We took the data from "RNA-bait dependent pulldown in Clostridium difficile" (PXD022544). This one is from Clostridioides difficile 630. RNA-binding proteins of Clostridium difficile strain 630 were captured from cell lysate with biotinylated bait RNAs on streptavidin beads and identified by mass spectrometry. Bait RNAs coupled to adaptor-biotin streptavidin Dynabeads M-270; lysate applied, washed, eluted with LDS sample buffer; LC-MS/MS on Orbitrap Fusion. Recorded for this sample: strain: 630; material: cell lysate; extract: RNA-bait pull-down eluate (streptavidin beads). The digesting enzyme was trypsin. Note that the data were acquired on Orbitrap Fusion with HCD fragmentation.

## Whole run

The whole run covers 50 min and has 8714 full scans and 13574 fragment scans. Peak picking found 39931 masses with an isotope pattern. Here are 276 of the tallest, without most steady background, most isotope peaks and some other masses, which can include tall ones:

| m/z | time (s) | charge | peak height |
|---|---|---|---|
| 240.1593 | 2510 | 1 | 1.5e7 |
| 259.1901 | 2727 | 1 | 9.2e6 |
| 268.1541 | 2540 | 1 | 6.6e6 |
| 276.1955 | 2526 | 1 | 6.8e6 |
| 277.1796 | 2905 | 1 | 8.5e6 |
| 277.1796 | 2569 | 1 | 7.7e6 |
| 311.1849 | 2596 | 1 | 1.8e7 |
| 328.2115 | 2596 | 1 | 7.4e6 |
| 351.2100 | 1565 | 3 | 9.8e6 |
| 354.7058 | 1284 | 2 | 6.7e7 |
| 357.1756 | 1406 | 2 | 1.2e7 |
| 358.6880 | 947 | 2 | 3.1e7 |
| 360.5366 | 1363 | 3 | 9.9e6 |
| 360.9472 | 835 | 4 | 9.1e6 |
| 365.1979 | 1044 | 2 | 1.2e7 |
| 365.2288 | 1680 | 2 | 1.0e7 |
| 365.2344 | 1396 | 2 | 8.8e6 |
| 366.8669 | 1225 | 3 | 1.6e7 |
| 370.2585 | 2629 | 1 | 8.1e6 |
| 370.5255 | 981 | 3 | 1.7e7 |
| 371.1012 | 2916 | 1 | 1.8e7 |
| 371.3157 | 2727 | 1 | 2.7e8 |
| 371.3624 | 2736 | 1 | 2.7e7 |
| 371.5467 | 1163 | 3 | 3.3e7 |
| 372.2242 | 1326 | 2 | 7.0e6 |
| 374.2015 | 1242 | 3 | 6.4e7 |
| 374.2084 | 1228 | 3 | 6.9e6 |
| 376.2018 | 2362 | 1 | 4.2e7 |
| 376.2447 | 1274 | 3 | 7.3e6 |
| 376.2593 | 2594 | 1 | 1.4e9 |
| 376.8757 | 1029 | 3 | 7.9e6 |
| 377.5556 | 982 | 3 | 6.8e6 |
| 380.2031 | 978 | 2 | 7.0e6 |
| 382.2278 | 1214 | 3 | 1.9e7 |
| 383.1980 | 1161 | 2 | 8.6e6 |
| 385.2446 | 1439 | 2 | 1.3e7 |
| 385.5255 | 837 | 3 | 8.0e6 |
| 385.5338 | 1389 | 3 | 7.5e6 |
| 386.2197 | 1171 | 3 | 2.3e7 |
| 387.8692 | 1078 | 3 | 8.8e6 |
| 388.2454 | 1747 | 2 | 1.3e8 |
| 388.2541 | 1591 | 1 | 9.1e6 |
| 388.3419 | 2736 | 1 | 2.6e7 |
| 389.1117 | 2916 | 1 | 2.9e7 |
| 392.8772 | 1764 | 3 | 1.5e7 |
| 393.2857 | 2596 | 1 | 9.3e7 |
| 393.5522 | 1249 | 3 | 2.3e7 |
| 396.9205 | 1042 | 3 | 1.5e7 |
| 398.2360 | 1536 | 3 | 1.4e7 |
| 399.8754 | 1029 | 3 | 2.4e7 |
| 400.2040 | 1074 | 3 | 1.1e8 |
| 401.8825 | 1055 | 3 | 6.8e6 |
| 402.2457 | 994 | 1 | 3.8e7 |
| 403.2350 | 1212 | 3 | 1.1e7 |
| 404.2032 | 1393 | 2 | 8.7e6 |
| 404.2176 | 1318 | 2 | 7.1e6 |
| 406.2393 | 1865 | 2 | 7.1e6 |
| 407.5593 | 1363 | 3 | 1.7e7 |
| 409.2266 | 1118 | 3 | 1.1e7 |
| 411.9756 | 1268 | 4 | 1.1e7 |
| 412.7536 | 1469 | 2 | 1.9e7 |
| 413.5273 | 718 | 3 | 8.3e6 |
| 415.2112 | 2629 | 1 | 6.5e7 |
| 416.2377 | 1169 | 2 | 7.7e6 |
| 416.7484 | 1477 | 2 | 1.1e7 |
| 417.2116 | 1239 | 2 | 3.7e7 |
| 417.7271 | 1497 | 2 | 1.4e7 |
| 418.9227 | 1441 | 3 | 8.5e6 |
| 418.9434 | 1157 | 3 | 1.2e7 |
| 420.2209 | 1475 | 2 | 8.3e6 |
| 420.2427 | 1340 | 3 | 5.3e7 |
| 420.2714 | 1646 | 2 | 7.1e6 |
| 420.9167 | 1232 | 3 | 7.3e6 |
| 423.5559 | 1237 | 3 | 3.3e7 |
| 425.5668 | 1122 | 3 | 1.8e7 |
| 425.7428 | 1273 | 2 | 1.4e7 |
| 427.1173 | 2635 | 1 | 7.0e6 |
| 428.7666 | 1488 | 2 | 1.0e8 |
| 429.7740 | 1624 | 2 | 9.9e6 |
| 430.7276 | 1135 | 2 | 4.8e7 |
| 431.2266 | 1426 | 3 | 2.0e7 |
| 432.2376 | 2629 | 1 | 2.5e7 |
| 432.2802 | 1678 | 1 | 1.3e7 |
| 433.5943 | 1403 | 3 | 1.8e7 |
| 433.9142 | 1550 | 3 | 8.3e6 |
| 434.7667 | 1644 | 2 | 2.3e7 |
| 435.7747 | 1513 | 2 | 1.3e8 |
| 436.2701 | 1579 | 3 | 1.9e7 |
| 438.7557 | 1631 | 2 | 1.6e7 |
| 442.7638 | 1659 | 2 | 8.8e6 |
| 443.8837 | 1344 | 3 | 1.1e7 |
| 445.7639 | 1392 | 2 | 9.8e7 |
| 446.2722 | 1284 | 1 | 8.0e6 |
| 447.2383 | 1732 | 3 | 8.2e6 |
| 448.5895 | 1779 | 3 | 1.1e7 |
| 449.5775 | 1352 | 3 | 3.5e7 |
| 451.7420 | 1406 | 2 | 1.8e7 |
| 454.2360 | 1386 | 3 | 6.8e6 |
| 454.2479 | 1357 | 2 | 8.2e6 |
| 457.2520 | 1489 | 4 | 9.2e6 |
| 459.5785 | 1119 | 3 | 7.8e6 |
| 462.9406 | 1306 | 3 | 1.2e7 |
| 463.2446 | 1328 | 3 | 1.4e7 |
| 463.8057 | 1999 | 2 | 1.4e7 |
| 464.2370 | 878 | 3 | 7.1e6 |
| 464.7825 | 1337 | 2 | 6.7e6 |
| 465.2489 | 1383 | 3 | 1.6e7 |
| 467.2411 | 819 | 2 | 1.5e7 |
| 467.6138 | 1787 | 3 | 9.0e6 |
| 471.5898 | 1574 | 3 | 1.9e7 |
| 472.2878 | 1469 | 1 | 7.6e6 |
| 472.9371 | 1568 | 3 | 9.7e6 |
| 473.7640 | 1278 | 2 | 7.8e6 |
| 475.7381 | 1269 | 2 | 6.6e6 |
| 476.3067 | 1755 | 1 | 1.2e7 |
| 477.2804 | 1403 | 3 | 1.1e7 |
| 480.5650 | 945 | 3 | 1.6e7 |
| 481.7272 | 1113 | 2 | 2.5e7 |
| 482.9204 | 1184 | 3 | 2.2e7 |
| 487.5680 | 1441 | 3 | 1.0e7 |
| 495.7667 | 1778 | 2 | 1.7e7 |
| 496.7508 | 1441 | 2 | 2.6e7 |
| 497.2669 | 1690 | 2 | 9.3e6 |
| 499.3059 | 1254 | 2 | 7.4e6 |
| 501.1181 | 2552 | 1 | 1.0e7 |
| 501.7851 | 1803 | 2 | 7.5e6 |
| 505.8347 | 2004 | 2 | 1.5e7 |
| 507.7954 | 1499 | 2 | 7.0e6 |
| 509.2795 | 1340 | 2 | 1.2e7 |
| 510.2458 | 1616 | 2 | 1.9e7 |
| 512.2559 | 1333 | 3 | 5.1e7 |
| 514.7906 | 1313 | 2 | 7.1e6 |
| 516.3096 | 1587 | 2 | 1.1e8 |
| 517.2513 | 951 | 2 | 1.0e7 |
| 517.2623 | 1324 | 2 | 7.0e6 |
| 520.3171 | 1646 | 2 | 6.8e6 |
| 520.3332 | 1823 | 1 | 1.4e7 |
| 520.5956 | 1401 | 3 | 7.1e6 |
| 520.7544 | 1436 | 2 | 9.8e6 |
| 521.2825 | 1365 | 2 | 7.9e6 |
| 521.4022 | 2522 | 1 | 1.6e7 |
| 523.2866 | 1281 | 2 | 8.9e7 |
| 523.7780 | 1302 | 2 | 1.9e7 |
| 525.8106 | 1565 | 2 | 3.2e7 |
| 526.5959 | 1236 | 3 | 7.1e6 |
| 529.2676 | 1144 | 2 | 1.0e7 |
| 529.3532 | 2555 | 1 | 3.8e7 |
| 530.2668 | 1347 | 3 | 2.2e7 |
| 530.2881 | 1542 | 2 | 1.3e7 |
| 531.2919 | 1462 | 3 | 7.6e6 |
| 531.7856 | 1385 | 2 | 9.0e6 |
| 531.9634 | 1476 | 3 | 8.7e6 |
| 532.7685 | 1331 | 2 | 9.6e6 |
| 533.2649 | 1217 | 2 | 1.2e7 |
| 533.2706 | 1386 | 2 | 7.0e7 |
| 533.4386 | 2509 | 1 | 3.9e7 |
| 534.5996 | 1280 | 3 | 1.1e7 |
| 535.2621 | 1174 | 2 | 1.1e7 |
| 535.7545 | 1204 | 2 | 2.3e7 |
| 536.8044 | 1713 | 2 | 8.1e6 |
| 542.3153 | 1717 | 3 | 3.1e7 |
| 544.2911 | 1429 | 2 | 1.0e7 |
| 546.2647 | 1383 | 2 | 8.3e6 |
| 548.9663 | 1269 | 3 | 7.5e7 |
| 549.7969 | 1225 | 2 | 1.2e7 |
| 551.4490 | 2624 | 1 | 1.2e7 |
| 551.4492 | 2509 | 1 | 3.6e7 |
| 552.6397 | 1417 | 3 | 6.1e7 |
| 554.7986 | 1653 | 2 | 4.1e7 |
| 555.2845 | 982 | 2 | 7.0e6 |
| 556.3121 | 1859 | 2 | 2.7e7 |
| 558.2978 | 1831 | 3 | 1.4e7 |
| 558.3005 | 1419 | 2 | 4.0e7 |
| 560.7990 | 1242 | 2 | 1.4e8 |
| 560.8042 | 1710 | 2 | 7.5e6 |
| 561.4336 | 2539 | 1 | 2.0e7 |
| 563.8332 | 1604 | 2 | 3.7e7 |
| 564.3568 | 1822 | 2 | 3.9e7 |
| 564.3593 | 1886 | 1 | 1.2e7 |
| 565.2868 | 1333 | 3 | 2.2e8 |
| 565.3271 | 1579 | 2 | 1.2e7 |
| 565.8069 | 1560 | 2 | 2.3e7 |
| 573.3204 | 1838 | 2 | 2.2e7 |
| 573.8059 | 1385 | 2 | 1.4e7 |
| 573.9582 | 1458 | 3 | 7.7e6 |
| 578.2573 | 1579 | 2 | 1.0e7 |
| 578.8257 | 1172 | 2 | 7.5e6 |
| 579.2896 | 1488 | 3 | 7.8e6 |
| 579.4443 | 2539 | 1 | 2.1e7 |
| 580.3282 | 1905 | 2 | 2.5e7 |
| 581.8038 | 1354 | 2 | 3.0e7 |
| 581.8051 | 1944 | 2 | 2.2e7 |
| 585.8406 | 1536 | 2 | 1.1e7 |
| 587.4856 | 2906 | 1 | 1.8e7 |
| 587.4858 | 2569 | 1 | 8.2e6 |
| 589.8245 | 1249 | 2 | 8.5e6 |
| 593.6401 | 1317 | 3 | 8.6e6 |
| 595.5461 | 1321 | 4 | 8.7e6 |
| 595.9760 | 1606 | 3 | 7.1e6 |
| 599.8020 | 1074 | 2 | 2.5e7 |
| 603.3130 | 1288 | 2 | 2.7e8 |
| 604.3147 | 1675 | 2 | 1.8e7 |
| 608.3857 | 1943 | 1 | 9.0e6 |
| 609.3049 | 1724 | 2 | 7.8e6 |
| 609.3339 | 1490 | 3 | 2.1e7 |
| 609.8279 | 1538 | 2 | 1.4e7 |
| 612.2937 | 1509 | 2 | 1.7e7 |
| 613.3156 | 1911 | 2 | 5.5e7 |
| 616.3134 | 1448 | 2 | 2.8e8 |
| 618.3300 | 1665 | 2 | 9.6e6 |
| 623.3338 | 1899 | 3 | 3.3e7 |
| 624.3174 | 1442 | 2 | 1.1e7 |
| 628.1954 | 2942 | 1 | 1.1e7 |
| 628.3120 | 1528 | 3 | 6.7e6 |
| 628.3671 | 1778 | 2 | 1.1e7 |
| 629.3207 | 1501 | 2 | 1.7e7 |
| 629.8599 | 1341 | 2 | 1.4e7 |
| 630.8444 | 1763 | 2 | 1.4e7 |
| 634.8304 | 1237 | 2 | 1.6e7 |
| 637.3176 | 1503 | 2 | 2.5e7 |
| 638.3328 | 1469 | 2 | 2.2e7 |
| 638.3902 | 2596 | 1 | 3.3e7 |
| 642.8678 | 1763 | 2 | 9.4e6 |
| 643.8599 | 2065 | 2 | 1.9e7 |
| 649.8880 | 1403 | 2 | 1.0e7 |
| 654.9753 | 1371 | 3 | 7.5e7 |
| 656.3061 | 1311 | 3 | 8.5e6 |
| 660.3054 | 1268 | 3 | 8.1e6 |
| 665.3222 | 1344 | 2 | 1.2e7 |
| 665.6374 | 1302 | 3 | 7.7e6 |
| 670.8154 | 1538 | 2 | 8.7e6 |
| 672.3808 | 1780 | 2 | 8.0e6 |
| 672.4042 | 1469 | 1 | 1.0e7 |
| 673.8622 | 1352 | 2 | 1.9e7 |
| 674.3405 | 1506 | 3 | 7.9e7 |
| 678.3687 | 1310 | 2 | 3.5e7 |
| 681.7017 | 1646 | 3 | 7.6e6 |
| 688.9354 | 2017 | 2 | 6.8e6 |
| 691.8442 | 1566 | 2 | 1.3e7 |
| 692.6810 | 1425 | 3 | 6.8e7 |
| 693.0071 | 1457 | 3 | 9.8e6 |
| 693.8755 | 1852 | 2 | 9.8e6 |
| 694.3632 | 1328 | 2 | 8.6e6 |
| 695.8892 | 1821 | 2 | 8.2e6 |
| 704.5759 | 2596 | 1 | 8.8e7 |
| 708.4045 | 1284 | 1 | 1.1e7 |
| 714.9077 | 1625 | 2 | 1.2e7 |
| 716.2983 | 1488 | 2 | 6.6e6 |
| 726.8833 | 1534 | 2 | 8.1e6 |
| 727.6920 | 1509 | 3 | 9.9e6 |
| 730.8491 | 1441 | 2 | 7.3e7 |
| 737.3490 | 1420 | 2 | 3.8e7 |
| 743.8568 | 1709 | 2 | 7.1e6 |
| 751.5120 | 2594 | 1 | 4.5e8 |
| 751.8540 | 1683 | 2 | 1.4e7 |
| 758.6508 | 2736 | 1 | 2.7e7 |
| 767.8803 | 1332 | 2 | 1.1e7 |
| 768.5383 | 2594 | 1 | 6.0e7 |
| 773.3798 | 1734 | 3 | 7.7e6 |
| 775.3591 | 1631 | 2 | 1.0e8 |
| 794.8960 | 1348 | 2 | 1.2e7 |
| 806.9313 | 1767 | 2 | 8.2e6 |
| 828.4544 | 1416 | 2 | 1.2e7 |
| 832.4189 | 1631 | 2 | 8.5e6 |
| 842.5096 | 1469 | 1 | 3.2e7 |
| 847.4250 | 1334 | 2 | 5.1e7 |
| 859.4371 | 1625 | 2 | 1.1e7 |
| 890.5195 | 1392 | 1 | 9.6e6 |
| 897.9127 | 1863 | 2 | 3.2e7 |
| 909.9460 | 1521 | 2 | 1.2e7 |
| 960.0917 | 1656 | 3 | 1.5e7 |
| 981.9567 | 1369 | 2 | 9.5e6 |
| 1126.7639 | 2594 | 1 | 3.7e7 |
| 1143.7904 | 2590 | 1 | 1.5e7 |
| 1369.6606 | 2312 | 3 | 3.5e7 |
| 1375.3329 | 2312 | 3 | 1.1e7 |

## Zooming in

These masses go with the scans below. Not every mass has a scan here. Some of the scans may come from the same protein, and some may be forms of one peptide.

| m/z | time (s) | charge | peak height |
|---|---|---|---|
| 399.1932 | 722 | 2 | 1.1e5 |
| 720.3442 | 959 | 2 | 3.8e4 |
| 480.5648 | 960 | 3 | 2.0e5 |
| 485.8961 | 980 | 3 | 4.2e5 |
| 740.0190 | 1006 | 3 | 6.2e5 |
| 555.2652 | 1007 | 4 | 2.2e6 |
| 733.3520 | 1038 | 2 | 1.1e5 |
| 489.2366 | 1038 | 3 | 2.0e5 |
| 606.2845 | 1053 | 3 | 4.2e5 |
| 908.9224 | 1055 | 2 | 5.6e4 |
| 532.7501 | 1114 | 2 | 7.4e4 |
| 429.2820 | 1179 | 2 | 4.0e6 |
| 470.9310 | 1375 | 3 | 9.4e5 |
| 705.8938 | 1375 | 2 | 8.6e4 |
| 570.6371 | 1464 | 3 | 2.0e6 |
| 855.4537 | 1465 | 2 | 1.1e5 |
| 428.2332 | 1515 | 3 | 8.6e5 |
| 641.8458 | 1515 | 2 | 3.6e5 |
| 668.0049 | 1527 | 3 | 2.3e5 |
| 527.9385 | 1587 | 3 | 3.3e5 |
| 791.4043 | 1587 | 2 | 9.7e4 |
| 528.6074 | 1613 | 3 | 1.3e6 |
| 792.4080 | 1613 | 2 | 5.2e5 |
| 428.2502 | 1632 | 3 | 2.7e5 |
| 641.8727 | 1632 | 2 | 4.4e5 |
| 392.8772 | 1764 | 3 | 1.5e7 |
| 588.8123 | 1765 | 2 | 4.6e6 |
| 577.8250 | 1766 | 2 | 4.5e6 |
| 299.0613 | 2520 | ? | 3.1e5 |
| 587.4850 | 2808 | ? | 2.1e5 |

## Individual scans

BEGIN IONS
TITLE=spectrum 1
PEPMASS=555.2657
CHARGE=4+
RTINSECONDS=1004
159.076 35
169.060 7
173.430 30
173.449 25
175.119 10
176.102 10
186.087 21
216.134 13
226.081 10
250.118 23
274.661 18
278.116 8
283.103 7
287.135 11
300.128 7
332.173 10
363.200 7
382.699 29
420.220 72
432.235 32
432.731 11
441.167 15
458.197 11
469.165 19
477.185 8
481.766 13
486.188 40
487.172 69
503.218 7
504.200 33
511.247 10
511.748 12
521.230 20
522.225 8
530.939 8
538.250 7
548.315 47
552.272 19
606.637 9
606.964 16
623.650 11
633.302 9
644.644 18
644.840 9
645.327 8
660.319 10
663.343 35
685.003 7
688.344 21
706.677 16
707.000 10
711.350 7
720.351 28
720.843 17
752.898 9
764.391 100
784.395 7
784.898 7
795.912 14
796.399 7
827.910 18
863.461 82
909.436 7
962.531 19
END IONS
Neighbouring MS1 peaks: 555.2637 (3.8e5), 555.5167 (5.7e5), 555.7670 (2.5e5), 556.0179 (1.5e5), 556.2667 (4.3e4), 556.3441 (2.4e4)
Peaks accounted for: y1 = 175.119; y3 = 363.200; y4 = 420.220; y5 = 548.315; y5^2 = 274.661; y6 = 663.343; y6^2 = 332.173; y7 = 764.391; y7^2 = 382.699; y8 = 863.461; y8^2 = 432.235; y9 = 962.531; y9^2 = 481.766; y13^2 = 720.351; y14^2 = 784.395; y15^2 = 827.910; y15^3 = 552.272; y16^2 = 909.436; y16^3 = 606.637; y17^3 = 644.644; b2 = 159.076; b3 = 287.135; y6-18 = 645.327; y13-64^2 = 688.344; y13-18^2 = 711.350; y15-64^2 = 795.912; GQ internal = 186.087; SK internal = 216.134; NY-28 internal = 250.118; NY internal = 278.116; y14^2 iso1 = 784.898
Candidate: TGQNYSKSDM[Oxidation]QVVTDKGSTR, probability 0.99
Protein: Nitroreductase-family protein (CD630_11250, Q18AY4)

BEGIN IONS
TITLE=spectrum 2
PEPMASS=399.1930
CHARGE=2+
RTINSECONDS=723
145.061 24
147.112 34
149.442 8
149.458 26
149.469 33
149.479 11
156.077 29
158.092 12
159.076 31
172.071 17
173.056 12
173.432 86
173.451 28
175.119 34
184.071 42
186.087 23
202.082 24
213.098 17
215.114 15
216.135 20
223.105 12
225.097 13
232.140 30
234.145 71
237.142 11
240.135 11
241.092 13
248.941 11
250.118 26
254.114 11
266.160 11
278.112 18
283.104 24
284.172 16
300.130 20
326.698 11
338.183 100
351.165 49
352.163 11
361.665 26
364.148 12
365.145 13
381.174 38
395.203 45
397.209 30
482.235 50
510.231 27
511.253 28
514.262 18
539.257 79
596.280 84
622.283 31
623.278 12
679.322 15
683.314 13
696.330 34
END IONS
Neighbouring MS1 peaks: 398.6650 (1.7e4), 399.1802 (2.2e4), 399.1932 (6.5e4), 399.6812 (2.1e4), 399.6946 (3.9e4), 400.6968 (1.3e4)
Peaks accounted for: y1 = 147.112; y2 = 234.145; y3 = 397.209; y4 = 511.253; y6 = 696.330; b2 = 159.076; y2-18 = 216.135; y5-17 = 622.283
Candidate: TGQNYSK, probability 0.98
Protein: Nitroreductase-family protein (CD630_11250, Q18AY4)

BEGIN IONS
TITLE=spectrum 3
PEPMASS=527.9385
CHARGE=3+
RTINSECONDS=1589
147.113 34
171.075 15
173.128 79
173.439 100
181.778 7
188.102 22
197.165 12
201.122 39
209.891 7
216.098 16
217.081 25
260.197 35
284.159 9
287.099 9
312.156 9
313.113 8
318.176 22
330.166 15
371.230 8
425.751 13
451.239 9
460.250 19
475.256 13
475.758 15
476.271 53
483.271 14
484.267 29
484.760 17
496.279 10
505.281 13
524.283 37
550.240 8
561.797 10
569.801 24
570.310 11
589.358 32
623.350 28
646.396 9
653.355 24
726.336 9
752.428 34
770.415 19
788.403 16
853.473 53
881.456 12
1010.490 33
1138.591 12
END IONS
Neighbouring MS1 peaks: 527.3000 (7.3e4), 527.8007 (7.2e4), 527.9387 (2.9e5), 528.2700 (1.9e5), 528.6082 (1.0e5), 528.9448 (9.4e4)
Peaks accounted for: y1 = 147.113; y2 = 260.197; y4 = 476.271; y5 = 589.358; y6 = 752.428; y7 = 881.456; y8 = 1010.490; y9 = 1138.591; y9^2 = 569.801; b2 = 216.098; y3-18 = 371.230; b3-18 = 313.113; a2 = 188.102; TDI-18 internal = 312.156; TDI internal = 330.166
Candidate: NTDIKEEYLSEIK, probability 0.99
Protein: Nitroreductase-family protein (CD630_11250, Q18AY4)

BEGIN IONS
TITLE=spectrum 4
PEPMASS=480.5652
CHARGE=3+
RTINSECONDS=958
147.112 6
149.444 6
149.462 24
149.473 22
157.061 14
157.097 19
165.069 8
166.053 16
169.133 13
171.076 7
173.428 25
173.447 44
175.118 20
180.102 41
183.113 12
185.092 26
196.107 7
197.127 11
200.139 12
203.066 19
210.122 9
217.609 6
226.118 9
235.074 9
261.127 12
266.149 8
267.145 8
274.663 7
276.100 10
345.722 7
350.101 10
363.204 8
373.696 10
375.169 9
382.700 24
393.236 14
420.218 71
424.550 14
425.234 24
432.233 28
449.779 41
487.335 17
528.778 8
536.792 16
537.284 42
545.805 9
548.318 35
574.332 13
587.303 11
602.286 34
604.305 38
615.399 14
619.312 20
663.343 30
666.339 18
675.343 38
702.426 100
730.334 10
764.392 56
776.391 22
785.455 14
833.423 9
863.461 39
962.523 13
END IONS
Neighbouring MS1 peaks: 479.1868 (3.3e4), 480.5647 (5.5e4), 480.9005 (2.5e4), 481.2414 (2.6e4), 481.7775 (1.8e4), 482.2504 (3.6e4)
Compared with scan 1, the neutral mass is about 778.36 Da lighter. Recurring here: that scan's y5, y5^2, y6, y7, y7^2, y8, y8^2 and y9.
Peaks accounted for: y1 = 175.118; y3 = 363.204; y4 = 420.218; y5 = 548.318; y5^2 = 274.663; y6 = 663.343; y7 = 764.392; y7^2 = 382.700; y8 = 863.461; y8^2 = 432.233; y9 = 962.523; y10^2 = 545.805; y11^2 = 619.312; b2 = 203.066; b3 = 350.101; y5-17^2 = 266.149; y7-18^2 = 373.696; y10-18^2 = 536.792; y10-17^2 = 537.284; M[Oxidation]QV internal = 375.169
Candidate: SDM[Oxidation]QVVTDKGSTR, probability 0.99
Protein: Nitroreductase-family protein (CD630_11250, Q18AY4)

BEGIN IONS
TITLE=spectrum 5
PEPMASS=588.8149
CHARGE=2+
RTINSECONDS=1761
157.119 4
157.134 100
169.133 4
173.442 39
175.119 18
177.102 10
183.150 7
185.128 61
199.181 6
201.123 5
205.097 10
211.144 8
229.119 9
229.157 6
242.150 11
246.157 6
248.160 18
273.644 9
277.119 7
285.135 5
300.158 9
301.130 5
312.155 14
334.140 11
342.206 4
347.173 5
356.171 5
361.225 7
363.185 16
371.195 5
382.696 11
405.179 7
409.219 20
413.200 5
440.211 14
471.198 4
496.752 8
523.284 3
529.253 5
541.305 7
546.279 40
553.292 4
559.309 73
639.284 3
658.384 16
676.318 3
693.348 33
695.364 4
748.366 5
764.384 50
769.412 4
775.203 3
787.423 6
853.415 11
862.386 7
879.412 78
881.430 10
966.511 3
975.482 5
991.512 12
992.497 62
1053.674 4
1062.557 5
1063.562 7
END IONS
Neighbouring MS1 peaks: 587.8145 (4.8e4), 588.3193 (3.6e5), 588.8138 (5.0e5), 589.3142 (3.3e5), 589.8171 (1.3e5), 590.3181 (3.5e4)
Peaks accounted for: y1 = 175.119; y2 = 246.157; y3 = 409.219; y4 = 546.279; y5 = 693.348; y6 = 764.384; y6^2 = 382.696; y7 = 879.412; y7^2 = 440.211; y8 = 992.497; y8^2 = 496.752; y9^2 = 553.292; b2 = 185.128; y4-17 = 529.253; y5-17 = 676.318; y7-17 = 862.386; a2 = 157.134; LD-28 internal = 201.123; LD internal = 229.119; FH internal = 285.135; LDA internal = 300.158; HY internal = 301.130; DAF internal = 334.140; AFH internal = 356.171; DAFH internal = 471.198
Candidate: ALLDAFHYAR, probability 0.90
Protein: Nitroreductase-family protein (CD630_11250, Q18AY4)
Probable co-eluting peptide: LAGFEVPVDTK, charge 2, m/z 588.32; its peaks: b3 = 242.150; y2 = 248.160; y3 = 363.185; y5 = 559.309; y7 = 787.423; y9 = 991.512

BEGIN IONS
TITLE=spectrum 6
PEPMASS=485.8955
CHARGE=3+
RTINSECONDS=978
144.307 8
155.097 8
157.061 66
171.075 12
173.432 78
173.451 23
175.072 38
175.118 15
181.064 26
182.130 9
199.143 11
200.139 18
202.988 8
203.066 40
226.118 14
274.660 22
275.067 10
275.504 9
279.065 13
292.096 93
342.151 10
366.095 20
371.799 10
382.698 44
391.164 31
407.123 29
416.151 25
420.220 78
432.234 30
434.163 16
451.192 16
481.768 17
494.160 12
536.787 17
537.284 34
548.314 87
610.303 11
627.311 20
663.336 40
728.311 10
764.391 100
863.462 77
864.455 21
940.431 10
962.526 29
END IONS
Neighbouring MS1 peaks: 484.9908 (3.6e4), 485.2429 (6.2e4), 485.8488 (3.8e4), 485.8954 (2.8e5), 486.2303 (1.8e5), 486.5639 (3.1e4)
Relative to scan 4, this peptide measures about 15.99 Da heavier. Recurring here: scan 4's y5, y5^2, y6, y7, y7^2, y8, y8^2 and y9. Shifted by that mass, divided by the ion's charge: that scan's b3 to 366.095, y11^2 to 627.311.
Peaks accounted for: y1 = 175.118; y4 = 420.220; y5 = 548.314; y5^2 = 274.660; y6 = 663.336; y7 = 764.391; y7^2 = 382.698; y8 = 863.462; y8^2 = 432.234; y9 = 962.526; y9^2 = 481.768; y11^2 = 627.311; b2 = 203.066; b3 = 366.095; b4 = 494.160; y10-18^2 = 536.787; y10-17^2 = 537.284; a2 = 175.072; VV internal = 199.143; DM[Dioxidation] internal = 279.065; M[Dioxidation]Q internal = 292.096; M[Dioxidation]QV internal = 391.164; DM[Dioxidation]Q internal = 407.123
Candidate: SDM[Dioxidation]QVVTDKGSTR, probability 0.90
Protein: Nitroreductase-family protein (CD630_11250, Q18AY4)

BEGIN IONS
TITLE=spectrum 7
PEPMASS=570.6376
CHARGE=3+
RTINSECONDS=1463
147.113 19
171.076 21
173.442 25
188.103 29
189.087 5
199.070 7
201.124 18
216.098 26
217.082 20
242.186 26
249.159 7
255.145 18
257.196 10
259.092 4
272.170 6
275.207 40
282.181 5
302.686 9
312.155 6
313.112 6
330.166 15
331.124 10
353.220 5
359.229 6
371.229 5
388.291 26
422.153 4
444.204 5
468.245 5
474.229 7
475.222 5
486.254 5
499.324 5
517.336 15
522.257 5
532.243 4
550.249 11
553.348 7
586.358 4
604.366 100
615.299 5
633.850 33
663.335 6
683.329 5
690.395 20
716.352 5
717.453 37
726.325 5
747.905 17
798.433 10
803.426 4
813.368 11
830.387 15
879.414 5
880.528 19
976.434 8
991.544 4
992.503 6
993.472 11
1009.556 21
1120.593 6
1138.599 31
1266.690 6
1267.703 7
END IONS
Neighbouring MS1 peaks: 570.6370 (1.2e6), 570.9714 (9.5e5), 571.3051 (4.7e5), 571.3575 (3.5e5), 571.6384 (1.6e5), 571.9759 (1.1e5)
Against scan 3, the neutral mass is about 128.10 Da heavier. Shared peaks include scan 3's b2 and y1. Moved by the same mass: scan 3's y2 to 388.291 (y3 here), y4 to 604.366 (y5 here), y5 to 717.453 (y6 here), y7 to 1009.556 (y8 here), y8 to 1138.599 (y9 here).
Peaks accounted for: y1 = 147.113; y2 = 275.207; y3 = 388.291; y4 = 517.336; y5 = 604.366; y5^2 = 302.686; y6 = 717.453; y6^2 = 359.229; y8 = 1009.556; y9 = 1138.599; y10 = 1266.690; y10^2 = 633.850; y11^2 = 690.395; y12^2 = 747.905; y13^2 = 798.433; b2 = 216.098; b3 = 331.124; b4 = 444.204; b7 = 830.387; y2-18 = 257.196; y4-18 = 499.324; y5-18 = 586.358; y8-18 = 991.544; y9-18 = 1120.593; b2-17 = 199.070; b3-18 = 313.112; b6-18 = 683.329; b7-17 = 813.368; b8-17 = 976.434; a2 = 188.103; TD-28 internal = 189.087; LS internal = 201.124; TD internal = 217.082; IK internal = 242.186; EE internal = 259.092; TDI-18 internal = 312.155; TDI internal = 330.166; IKE-18 internal = 353.220; IKE internal = 371.229; EEY internal = 422.153; DIKE internal = 486.254; KEEY internal = 550.249; y10 iso1 = 1267.703
Candidate: NTDIKEEYLSEIKK, probability 0.99
Protein: Nitroreductase-family protein (CD630_11250, Q18AY4)

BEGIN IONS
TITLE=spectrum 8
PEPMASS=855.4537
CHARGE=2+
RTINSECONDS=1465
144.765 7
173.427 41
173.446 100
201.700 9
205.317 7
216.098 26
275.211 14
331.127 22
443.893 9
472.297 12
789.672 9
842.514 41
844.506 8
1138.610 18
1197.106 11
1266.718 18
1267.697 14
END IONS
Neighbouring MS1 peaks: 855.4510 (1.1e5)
The same neutral mass as scan 7, at another charge and at about the same time. Shared peaks include that scan's b2, b3, y2, y9 and y10.
Peaks accounted for: y2 = 275.211; y9 = 1138.610; y10 = 1266.718; b2 = 216.098; b3 = 331.127
Candidate: NTDIKEEYLSEIKK, probability 0.90
Protein: Nitroreductase-family protein (CD630_11250, Q18AY4)

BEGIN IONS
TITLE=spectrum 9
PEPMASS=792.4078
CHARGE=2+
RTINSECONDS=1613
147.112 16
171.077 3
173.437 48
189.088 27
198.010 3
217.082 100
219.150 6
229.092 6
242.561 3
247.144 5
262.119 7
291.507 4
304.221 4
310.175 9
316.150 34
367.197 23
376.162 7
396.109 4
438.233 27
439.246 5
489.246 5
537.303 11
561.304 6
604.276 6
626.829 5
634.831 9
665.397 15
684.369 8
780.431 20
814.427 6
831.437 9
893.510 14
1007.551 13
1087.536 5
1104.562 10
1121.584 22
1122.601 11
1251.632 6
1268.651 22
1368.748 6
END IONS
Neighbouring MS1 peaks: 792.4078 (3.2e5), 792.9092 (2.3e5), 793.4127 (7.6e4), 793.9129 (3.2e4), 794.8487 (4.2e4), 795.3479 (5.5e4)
Peaks accounted for: y1 = 147.112; y2 = 310.175; y3 = 367.197; y4 = 438.233; y5 = 537.303; y6 = 665.397; y7 = 780.431; y8 = 893.510; y9 = 1007.551; y10 = 1121.584; y10^2 = 561.304; y11 = 1268.651; y11^2 = 634.831; y12^2 = 684.369; b2 = 217.082; b3 = 316.150; y10-17 = 1104.562; y11-17 = 1251.632; a2 = 189.088; VF-28 internal = 219.150; NN internal = 229.092; VF internal = 247.144; FN internal = 262.119; FNN internal = 376.162; FNNL internal = 489.246
Candidate: SEVFNNLDKVAGYK, probability 0.99
Protein: Nitroreductase-family protein (CD630_11250, Q18AY4)

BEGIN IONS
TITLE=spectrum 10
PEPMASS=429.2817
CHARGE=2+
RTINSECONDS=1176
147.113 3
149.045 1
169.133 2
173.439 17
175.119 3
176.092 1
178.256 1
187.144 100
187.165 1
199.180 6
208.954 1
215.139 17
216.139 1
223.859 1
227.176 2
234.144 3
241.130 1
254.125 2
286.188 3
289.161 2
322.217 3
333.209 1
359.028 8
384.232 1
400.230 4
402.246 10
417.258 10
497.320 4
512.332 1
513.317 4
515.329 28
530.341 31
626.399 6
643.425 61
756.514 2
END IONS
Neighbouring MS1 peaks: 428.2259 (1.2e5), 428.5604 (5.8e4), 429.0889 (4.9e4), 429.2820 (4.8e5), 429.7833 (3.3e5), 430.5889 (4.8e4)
Peaks accounted for: y1 = 147.113; y3 = 417.258; y4 = 530.341; y5 = 643.425; y5^2 = 322.217; y6 = 756.514; b2 = 215.139; y2-17 = 286.188; y3-17 = 400.230; y4-18 = 512.332; y4-17 = 513.317; y5-17 = 626.399; a2 = 187.144; II-28 internal = 199.180; II internal = 227.176; ILNR internal = 497.320
Candidate: TIILNRK, probability 0.98
Protein: Nitroreductase-family protein (CD630_11250, Q18AY4)

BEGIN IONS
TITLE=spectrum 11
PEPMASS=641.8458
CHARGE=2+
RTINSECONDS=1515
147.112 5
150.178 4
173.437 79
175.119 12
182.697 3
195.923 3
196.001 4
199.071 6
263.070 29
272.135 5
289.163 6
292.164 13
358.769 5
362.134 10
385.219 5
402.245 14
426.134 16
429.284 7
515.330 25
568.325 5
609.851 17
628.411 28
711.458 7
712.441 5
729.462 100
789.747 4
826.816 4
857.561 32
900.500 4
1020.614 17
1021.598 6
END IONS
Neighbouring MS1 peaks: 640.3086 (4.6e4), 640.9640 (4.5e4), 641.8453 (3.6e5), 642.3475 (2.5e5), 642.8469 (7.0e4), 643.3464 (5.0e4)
Peaks accounted for: y1 = 175.119; y2 = 289.163; y3 = 402.245; y4 = 515.330; y5 = 628.411; y6 = 729.462; y7 = 857.561; y7^2 = 429.284; y8 = 1020.614; y9^2 = 568.325; b2 = 263.070; b3 = 426.134; y2-17 = 272.135; y3-17 = 385.219; y6-18 = 711.458; y6-17 = 712.441; b2-64 = 199.071; b3-64 = 362.134; YK internal = 292.164
Candidate: M[Oxidation]DYKTIILNR, probability 0.99
Protein: Nitroreductase-family protein (CD630_11250, Q18AY4)

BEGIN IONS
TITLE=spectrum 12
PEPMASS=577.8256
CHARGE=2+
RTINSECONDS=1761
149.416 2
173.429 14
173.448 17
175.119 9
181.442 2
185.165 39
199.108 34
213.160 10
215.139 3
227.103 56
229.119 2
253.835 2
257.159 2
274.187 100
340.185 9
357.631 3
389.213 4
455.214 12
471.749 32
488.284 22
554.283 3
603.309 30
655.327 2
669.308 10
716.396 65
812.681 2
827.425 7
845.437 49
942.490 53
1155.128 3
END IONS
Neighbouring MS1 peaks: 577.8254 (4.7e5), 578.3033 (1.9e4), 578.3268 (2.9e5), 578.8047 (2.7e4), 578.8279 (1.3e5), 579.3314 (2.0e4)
Peaks accounted for: y1 = 175.119; y2 = 274.187; y3 = 389.213; y4 = 488.284; y5 = 603.309; y6 = 716.396; y7 = 845.437; y8 = 942.490; y8^2 = 471.749; b2 = 213.160; y2-17 = 257.159; y7-18 = 827.425; a2 = 185.165; PE-28 internal = 199.108; PE internal = 227.103; ID internal = 229.119; PEI internal = 340.185; PEID internal = 455.214; PEIDV internal = 554.283; PEIDVD internal = 669.308
Candidate: LVPEIDVDVR, probability 0.99
Protein: Nitroreductase-family protein (CD630_11250, Q18AY4)

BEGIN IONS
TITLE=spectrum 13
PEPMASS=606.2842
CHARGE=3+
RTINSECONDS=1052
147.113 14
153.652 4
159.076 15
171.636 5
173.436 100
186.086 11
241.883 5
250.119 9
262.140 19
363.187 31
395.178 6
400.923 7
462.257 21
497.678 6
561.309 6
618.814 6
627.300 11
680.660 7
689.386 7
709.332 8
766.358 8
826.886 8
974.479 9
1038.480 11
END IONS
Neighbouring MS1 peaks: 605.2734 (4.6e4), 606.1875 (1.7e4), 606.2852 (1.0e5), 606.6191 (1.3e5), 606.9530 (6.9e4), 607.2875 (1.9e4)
Against scan 1, the neutral mass is about 401.20 Da lighter. The peaks in common include scan 1's b2. Moved by the same mass, divided by the ion's charge: scan 1's y5 to 147.113 (y1 here), y6 to 262.140 (y2 here), y7 to 363.187 (y3 here), y8 to 462.257 (y4 here), y15^2 to 627.300 (y11^2 here).
Peaks accounted for: y1 = 147.113; y2 = 262.140; y3 = 363.187; y4 = 462.257; y6 = 689.386; y9 = 1038.480; y11^2 = 627.300; b2 = 159.076; y9-64 = 974.479
Candidate: TGQNYSKSDM[Oxidation]QVVTDK, probability 0.99
Protein: Nitroreductase-family protein (CD630_11250, Q18AY4)

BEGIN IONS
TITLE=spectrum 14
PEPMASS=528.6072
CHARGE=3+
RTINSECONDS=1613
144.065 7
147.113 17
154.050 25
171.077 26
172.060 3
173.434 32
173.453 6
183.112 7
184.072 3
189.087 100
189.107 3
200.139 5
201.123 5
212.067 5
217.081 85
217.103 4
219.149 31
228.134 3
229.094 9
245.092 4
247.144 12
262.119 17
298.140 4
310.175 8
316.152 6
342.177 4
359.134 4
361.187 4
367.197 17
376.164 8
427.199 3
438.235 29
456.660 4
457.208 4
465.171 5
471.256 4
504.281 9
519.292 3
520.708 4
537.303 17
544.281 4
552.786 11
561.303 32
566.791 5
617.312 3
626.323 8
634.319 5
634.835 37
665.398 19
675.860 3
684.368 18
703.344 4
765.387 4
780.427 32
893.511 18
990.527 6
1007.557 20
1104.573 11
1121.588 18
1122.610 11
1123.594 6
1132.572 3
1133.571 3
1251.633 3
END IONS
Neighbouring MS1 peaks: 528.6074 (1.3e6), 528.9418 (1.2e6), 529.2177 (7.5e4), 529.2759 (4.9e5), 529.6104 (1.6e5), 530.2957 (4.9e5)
The same neutral mass as scan 9, at another charge and at about the same time. Recurring here: scan 9's y6, y7, y8, y9, y10, y10^2, y11^2 and y12^2.
Peaks accounted for: y1 = 147.113; y2 = 310.175; y3 = 367.197; y4 = 438.235; y5 = 537.303; y6 = 665.398; y7 = 780.427; y8 = 893.511; y9 = 1007.557; y9^2 = 504.281; y10 = 1121.588; y10^2 = 561.303; y11^2 = 634.835; y12^2 = 684.368; b2 = 217.081; b3 = 316.152; y9-17 = 990.527; y10-17 = 1104.573; y10-17^2 = 552.786; y11-17 = 1251.633; y11-17^2 = 626.323; y12-17^2 = 675.860; b3-18 = 298.140; a2 = 189.087; NL-28 internal = 200.139; VF-28 internal = 219.149; NL internal = 228.134; NN internal = 229.094; VF internal = 247.144; FN internal = 262.119; NNL internal = 342.177; VFN internal = 361.187; FNN internal = 376.164; NLDK internal = 471.256
Candidate: SEVFNNLDKVAGYK, probability 0.99
Protein: Nitroreductase-family protein (CD630_11250, Q18AY4)

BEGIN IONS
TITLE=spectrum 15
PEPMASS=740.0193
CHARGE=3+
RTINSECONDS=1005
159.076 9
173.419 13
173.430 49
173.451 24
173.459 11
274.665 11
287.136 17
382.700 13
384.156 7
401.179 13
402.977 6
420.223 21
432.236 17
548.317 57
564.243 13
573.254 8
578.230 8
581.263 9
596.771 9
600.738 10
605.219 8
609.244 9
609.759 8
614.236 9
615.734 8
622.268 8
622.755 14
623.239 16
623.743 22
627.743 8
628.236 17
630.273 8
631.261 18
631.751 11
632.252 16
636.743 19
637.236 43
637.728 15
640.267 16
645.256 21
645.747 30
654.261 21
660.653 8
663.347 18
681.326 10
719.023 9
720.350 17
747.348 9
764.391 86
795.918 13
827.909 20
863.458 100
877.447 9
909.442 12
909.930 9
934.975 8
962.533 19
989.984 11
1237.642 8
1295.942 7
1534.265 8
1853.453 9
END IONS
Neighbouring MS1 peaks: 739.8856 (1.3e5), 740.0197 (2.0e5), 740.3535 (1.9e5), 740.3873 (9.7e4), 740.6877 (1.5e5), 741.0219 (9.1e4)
Same neutral mass as scan 1, at another charge and at about the same time. The peaks in common include that scan's y7, y7^2, y8, y8^2, y9, y13^2, y15^2 and y16^2.
Peaks accounted for: y4 = 420.223; y5 = 548.317; y5^2 = 274.665; y6 = 663.347; y7 = 764.391; y7^2 = 382.700; y8 = 863.458; y8^2 = 432.236; y9 = 962.533; y11 = 1237.642; y13^2 = 720.350; y15^2 = 827.909; y16^2 = 909.442; b2 = 159.076; b3 = 287.136; b4 = 401.179; b5 = 564.243; y16-64^2 = 877.447; b4-17 = 384.156
Candidate: TGQNYSKSDM[Oxidation]QVVTDKGSTR, probability 0.99
Protein: Nitroreductase-family protein (CD630_11250, Q18AY4)

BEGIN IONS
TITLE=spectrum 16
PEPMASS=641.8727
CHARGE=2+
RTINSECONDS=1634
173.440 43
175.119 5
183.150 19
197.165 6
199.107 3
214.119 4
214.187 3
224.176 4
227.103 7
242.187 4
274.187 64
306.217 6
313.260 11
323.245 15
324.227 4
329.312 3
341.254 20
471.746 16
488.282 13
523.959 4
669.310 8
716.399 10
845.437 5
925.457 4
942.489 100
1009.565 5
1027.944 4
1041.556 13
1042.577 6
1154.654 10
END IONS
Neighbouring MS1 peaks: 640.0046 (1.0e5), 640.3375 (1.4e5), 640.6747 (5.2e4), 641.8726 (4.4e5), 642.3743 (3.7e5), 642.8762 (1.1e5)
Relative to scan 12, this peptide measures about 128.09 Da heavier. Recurring here: that scan's y1, y2, y4, y6, y7, y8 and y8^2. Moved by the same mass: scan 12's b2 to 341.254 (b3 here).
Peaks accounted for: y1 = 175.119; y2 = 274.187; y4 = 488.282; y6 = 716.399; y7 = 845.437; y8 = 942.489; y8^2 = 471.746; y9 = 1041.556; y10 = 1154.654; b2 = 242.187; b3 = 341.254; b9 = 1009.565; y8-17 = 925.457; b2-18 = 224.176; b3-18 = 323.245; b3-17 = 324.227; a3 = 313.260; PE-28 internal = 199.107; PE internal = 227.103; PEIDVD internal = 669.310
Candidate: KLVPEIDVDVR, probability 0.99
Protein: Nitroreductase-family protein (CD630_11250, Q18AY4)

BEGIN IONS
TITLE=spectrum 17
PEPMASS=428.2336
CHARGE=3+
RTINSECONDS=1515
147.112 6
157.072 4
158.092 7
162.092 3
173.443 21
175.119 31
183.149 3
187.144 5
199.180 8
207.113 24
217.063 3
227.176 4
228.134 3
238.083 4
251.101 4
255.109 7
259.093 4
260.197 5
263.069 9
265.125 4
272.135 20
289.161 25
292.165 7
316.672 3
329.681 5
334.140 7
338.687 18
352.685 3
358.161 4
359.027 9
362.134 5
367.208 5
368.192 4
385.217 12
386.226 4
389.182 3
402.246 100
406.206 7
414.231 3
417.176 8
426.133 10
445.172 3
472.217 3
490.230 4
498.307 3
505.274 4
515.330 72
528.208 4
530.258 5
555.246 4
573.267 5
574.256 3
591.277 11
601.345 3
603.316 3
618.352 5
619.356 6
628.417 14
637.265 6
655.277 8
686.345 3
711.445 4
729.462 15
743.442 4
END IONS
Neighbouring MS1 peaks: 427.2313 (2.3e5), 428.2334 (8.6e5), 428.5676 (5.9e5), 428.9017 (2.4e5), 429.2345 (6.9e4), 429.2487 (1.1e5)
The same neutral mass as scan 11, at another charge and at about the same time. The peaks in common include scan 11's b2, b3, y1, y2, y3, y4, y5 and y6.
Peaks accounted for: y1 = 175.119; y2 = 289.161; y3 = 402.246; y4 = 515.330; y5 = 628.417; y6 = 729.462; b2 = 263.069; b3 = 426.133; b5 = 655.277; y1-17 = 158.092; y2-17 = 272.135; y3-17 = 385.217; y4-17 = 498.307; y6-18 = 711.445; b3-64 = 362.134; b4-64 = 490.230; b5-64 = 591.277; b5-18 = 637.265; II-28 internal = 199.180; II internal = 227.176; LN internal = 228.134; YK internal = 292.165
Candidate: M[Oxidation]DYKTIILNR, probability 0.99
Protein: Nitroreductase-family protein (CD630_11250, Q18AY4)

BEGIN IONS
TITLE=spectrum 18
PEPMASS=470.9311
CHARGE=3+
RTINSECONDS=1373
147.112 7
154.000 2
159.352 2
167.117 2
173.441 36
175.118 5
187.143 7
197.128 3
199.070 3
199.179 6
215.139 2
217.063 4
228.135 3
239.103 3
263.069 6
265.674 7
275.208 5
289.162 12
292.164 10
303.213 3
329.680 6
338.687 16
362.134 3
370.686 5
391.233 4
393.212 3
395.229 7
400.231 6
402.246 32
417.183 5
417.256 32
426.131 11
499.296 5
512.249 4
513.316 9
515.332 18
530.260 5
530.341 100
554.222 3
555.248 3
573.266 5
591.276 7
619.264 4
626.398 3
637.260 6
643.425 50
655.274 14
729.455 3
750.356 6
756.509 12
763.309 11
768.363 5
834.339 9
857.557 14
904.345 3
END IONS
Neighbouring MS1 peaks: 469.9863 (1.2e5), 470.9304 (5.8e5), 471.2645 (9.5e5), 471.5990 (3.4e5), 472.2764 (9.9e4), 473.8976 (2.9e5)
Compared with scan 17, this peptide measures about 128.09 Da heavier. The peaks in common include scan 17's b2, b3 and b5. Moved by the same mass: scan 17's y1 to 303.213 (y2 here), y2 to 417.256 (y3 here), y3 to 530.341 (y4 here), y4 to 643.425 (y5 here), y5 to 756.509 (y6 here).
Peaks accounted for: y1 = 147.112; y2 = 303.213; y3 = 417.256; y4 = 530.341; y4^2 = 265.674; y5 = 643.425; y6 = 756.509; y7 = 857.557; b2 = 263.069; b3 = 426.131; b4 = 554.222; b5 = 655.274; b6 = 768.363; y3-17 = 400.231; y4-17 = 513.316; y5-17 = 626.398; b2-64 = 199.070; b3-64 = 362.134; b5-64 = 591.276; b5-18 = 637.260; b6-18 = 750.356; TI-28 internal = 187.143; TI-18 internal = 197.128; TI internal = 215.139; LN internal = 228.135; YK internal = 292.164; YKT internal = 393.212
Candidate: M[Oxidation]DYKTIILNRK, probability 0.99
Protein: Nitroreductase-family protein (CD630_11250, Q18AY4)

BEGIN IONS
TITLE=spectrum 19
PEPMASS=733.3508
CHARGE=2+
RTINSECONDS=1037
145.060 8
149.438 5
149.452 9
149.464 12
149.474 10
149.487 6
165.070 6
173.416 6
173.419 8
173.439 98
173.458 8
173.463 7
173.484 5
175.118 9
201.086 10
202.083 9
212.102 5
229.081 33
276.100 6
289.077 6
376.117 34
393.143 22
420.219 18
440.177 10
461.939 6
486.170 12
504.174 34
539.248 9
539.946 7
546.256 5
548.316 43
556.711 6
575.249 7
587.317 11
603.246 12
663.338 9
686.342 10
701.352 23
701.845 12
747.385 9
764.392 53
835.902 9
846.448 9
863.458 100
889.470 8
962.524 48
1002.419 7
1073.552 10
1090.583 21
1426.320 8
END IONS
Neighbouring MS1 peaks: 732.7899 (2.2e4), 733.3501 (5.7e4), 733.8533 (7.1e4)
Relative to scan 4, this peptide measures about 26.01 Da heavier. The peaks in common include scan 4's y1, y4, y5, y6, y7, y8 and y9. Moved by the same mass: scan 4's b2 to 229.081, b3 to 376.117.
Peaks accounted for: y1 = 175.118; y4 = 420.219; y5 = 548.316; y6 = 663.338; y7 = 764.392; y8 = 863.458; y9 = 962.524; y10 = 1090.583; b2 = 229.081; b3 = 376.117; b4 = 504.174; b5 = 603.246; y10-17 = 1073.552; b4-64 = 440.177; b5-64 = 539.248; a2 = 201.086; a5 = 575.249; prec-64^2 = 701.352; GS internal = 145.060; M[Oxidation]Q internal = 276.100
Candidate: [Delta:H(2)C(2)]-SDM[Oxidation]QVVTDKGSTR, probability 0.85; else other, probability 0.15
Protein: Nitroreductase-family protein (CD630_11250, Q18AY4)

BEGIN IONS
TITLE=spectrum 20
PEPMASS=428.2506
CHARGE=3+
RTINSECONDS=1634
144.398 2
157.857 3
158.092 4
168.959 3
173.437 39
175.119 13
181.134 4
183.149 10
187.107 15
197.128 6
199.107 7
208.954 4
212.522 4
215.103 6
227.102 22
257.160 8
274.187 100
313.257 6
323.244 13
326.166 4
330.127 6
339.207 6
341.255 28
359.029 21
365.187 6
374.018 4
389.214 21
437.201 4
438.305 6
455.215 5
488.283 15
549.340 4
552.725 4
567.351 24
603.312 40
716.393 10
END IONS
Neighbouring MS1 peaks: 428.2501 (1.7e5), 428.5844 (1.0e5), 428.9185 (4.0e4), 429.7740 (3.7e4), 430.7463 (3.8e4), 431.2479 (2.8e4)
The same neutral mass as scan 16, at another charge and at about the same time. Recurring here: that scan's b3, y1, y2, y4 and y6.
Peaks accounted for: y1 = 175.119; y2 = 274.187; y3 = 389.214; y4 = 488.283; y5 = 603.312; y6 = 716.393; b3 = 341.255; b4 = 438.305; b5 = 567.351; y1-17 = 158.092; y2-17 = 257.160; b3-18 = 323.244; b5-18 = 549.340; a3 = 313.257; DV-28 internal = 187.107; VP internal = 197.128; PE-28 internal = 199.107; DV internal = 215.103; PE internal = 227.102; DVD internal = 330.127; PEID internal = 455.215
Candidate: KLVPEIDVDVR, probability 0.99
Protein: Nitroreductase-family protein (CD630_11250, Q18AY4)

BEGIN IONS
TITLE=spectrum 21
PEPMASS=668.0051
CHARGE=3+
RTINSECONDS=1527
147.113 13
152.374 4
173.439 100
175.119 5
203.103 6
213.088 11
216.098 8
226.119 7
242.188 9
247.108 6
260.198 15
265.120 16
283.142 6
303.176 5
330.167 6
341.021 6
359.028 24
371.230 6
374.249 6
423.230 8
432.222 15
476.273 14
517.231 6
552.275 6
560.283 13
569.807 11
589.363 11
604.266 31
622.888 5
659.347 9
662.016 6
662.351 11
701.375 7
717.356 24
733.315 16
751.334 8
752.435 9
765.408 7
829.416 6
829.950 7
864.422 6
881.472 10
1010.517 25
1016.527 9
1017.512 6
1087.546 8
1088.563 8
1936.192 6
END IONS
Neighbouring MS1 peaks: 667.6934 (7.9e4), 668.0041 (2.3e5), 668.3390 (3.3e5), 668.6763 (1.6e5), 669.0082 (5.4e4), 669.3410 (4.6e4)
Compared with scan 3, the neutral mass is about 420.20 Da heavier. Shared peaks include that scan's y1, y2, y4, y5, y6, y7 and y9^2.
Peaks accounted for: y1 = 147.113; y2 = 260.198; y4 = 476.273; y5 = 589.363; y6 = 752.435; y7 = 881.472; y8 = 1010.517; y9^2 = 569.807; b6 = 751.334; b7 = 864.422; y2-18 = 242.188; y3-18 = 371.230; b6-18 = 733.315; b9-18^2 = 552.275; a2 = 265.120; prec-18^3 = 662.016; TDI internal = 330.167; prec-18^3 iso1 = 662.351
Candidate: EYKNTDIKEEYLSEIK, probability 0.99
Protein: Nitroreductase-family protein (CD630_11250, Q18AY4)

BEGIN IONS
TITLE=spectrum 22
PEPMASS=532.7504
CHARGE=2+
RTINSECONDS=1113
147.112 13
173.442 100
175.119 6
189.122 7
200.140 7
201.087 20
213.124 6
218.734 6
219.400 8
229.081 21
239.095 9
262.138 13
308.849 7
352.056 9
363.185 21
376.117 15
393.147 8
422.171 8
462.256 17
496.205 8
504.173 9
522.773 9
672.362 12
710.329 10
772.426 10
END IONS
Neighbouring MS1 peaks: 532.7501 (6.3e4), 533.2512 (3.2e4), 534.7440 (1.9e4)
Relative to scan 19, the neutral mass is about 401.20 Da lighter. The peaks in common include scan 19's b2, b3 and b4. Moved by the same mass: that scan's y5 to 147.112 (y1 here), y6 to 262.138 (y2 here), y7 to 363.185 (y3 here), y8 to 462.256 (y4 here).
Peaks accounted for: y1 = 147.112; y2 = 262.138; y3 = 363.185; y4 = 462.256; b2 = 229.081; b3 = 376.117; b4 = 504.173; y6-17 = 672.362; a2 = 201.087
Candidate: [Delta:H(2)C(2)]-SDM[Oxidation]QVVTDK, probability 0.90
Protein: Nitroreductase-family protein (CD630_11250, Q18AY4)

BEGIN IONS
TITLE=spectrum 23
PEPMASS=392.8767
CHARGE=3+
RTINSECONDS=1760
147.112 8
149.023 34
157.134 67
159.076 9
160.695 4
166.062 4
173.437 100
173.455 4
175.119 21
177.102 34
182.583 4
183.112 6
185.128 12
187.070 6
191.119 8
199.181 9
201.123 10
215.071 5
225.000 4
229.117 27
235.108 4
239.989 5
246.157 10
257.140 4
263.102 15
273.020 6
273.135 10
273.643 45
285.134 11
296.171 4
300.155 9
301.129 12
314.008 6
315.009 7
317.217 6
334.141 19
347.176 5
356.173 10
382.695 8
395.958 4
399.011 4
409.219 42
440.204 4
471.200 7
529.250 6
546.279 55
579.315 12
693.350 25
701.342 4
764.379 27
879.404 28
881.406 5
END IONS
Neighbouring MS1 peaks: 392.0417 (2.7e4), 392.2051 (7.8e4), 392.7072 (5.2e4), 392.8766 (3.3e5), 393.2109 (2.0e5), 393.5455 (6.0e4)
The same neutral mass as scan 5, at another charge and at about the same time. The peaks in common include that scan's y2, y3, y4, y5, y6, y6^2, y7 and y7^2.
Peaks accounted for: y1 = 175.119; y2 = 246.157; y3 = 409.219; y4 = 546.279; y4^2 = 273.643; y5 = 693.350; y5^2 = 347.176; y6 = 764.379; y6^2 = 382.695; y7 = 879.404; y7^2 = 440.204; b2 = 185.128; y4-17 = 529.250; a2 = 157.134; DA-28 internal = 159.076; DA internal = 187.070; LD-28 internal = 201.123; LD internal = 229.117; YA internal = 235.108; FH-28 internal = 257.140; HY-28 internal = 273.135; FH internal = 285.134; LDA internal = 300.155; HY internal = 301.129; DAF internal = 334.141; AFH internal = 356.173; DAFH internal = 471.200
Candidate: ALLDAFHYAR, probability 0.99
Protein: Nitroreductase-family protein (CD630_11250, Q18AY4)

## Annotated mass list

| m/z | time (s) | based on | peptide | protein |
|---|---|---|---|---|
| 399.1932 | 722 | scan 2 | TGQNYSK | Nitroreductase-family protein (Q18AY4) |
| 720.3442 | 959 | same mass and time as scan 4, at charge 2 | SDM[Oxidation]QVVTDKGSTR | Nitroreductase-family protein (Q18AY4) |
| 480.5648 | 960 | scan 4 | SDM[Oxidation]QVVTDKGSTR | Nitroreductase-family protein (Q18AY4) |
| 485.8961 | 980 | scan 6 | SDM[Dioxidation]QVVTDKGSTR | Nitroreductase-family protein (Q18AY4) |
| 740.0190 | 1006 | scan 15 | TGQNYSKSDM[Oxidation]QVVTDKGSTR | Nitroreductase-family protein (Q18AY4) |
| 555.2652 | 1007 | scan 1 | TGQNYSKSDM[Oxidation]QVVTDKGSTR | Nitroreductase-family protein (Q18AY4) |
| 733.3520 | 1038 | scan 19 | [Delta:H(2)C(2)]-SDM[Oxidation]QVVTDKGSTR | Nitroreductase-family protein (Q18AY4) |
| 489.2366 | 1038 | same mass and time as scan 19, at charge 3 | [Delta:H(2)C(2)]-SDM[Oxidation]QVVTDKGSTR | Nitroreductase-family protein (Q18AY4) |
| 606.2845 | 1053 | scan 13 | TGQNYSKSDM[Oxidation]QVVTDK | Nitroreductase-family protein (Q18AY4) |
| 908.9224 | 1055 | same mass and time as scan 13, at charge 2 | TGQNYSKSDM[Oxidation]QVVTDK | Nitroreductase-family protein (Q18AY4) |
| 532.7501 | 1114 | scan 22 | [Delta:H(2)C(2)]-SDM[Oxidation]QVVTDK | Nitroreductase-family protein (Q18AY4) |
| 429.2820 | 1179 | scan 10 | TIILNRK | Nitroreductase-family protein (Q18AY4) |
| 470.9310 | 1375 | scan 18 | M[Oxidation]DYKTIILNRK | Nitroreductase-family protein (Q18AY4) |
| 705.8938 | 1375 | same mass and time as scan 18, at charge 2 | M[Oxidation]DYKTIILNRK | Nitroreductase-family protein (Q18AY4) |
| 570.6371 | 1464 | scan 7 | NTDIKEEYLSEIKK | Nitroreductase-family protein (Q18AY4) |
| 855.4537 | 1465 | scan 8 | NTDIKEEYLSEIKK | Nitroreductase-family protein (Q18AY4) |
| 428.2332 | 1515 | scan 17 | M[Oxidation]DYKTIILNR | Nitroreductase-family protein (Q18AY4) |
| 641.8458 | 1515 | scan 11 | M[Oxidation]DYKTIILNR | Nitroreductase-family protein (Q18AY4) |
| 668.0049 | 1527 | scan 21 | EYKNTDIKEEYLSEIK | Nitroreductase-family protein (Q18AY4) |
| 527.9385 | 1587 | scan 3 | NTDIKEEYLSEIK | Nitroreductase-family protein (Q18AY4) |
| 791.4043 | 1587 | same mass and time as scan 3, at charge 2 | NTDIKEEYLSEIK | Nitroreductase-family protein (Q18AY4) |
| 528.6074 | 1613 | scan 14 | SEVFNNLDKVAGYK | Nitroreductase-family protein (Q18AY4) |
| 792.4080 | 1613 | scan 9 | SEVFNNLDKVAGYK | Nitroreductase-family protein (Q18AY4) |
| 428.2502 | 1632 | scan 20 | KLVPEIDVDVR | Nitroreductase-family protein (Q18AY4) |
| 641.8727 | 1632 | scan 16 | KLVPEIDVDVR | Nitroreductase-family protein (Q18AY4) |
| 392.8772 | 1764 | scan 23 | ALLDAFHYAR | Nitroreductase-family protein (Q18AY4) |
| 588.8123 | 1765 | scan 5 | ALLDAFHYAR | Nitroreductase-family protein (Q18AY4) |
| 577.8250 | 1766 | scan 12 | LVPEIDVDVR | Nitroreductase-family protein (Q18AY4) |
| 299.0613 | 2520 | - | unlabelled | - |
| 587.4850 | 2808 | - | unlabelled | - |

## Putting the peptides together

- Scans 1, 2, 3, 4, 5, 6, 7, 8, 9, 10, 11, 12, 13, 14, 15, 16, 17, 18, 19, 20, 21, 22 and 23: 15 peptides of Nitroreductase-family protein (CD630_11250, Q18AY4). These scans cover residues 1-11, 15-31, 38-48, 53-66, 154-173 and 198-207 of its 289 residues.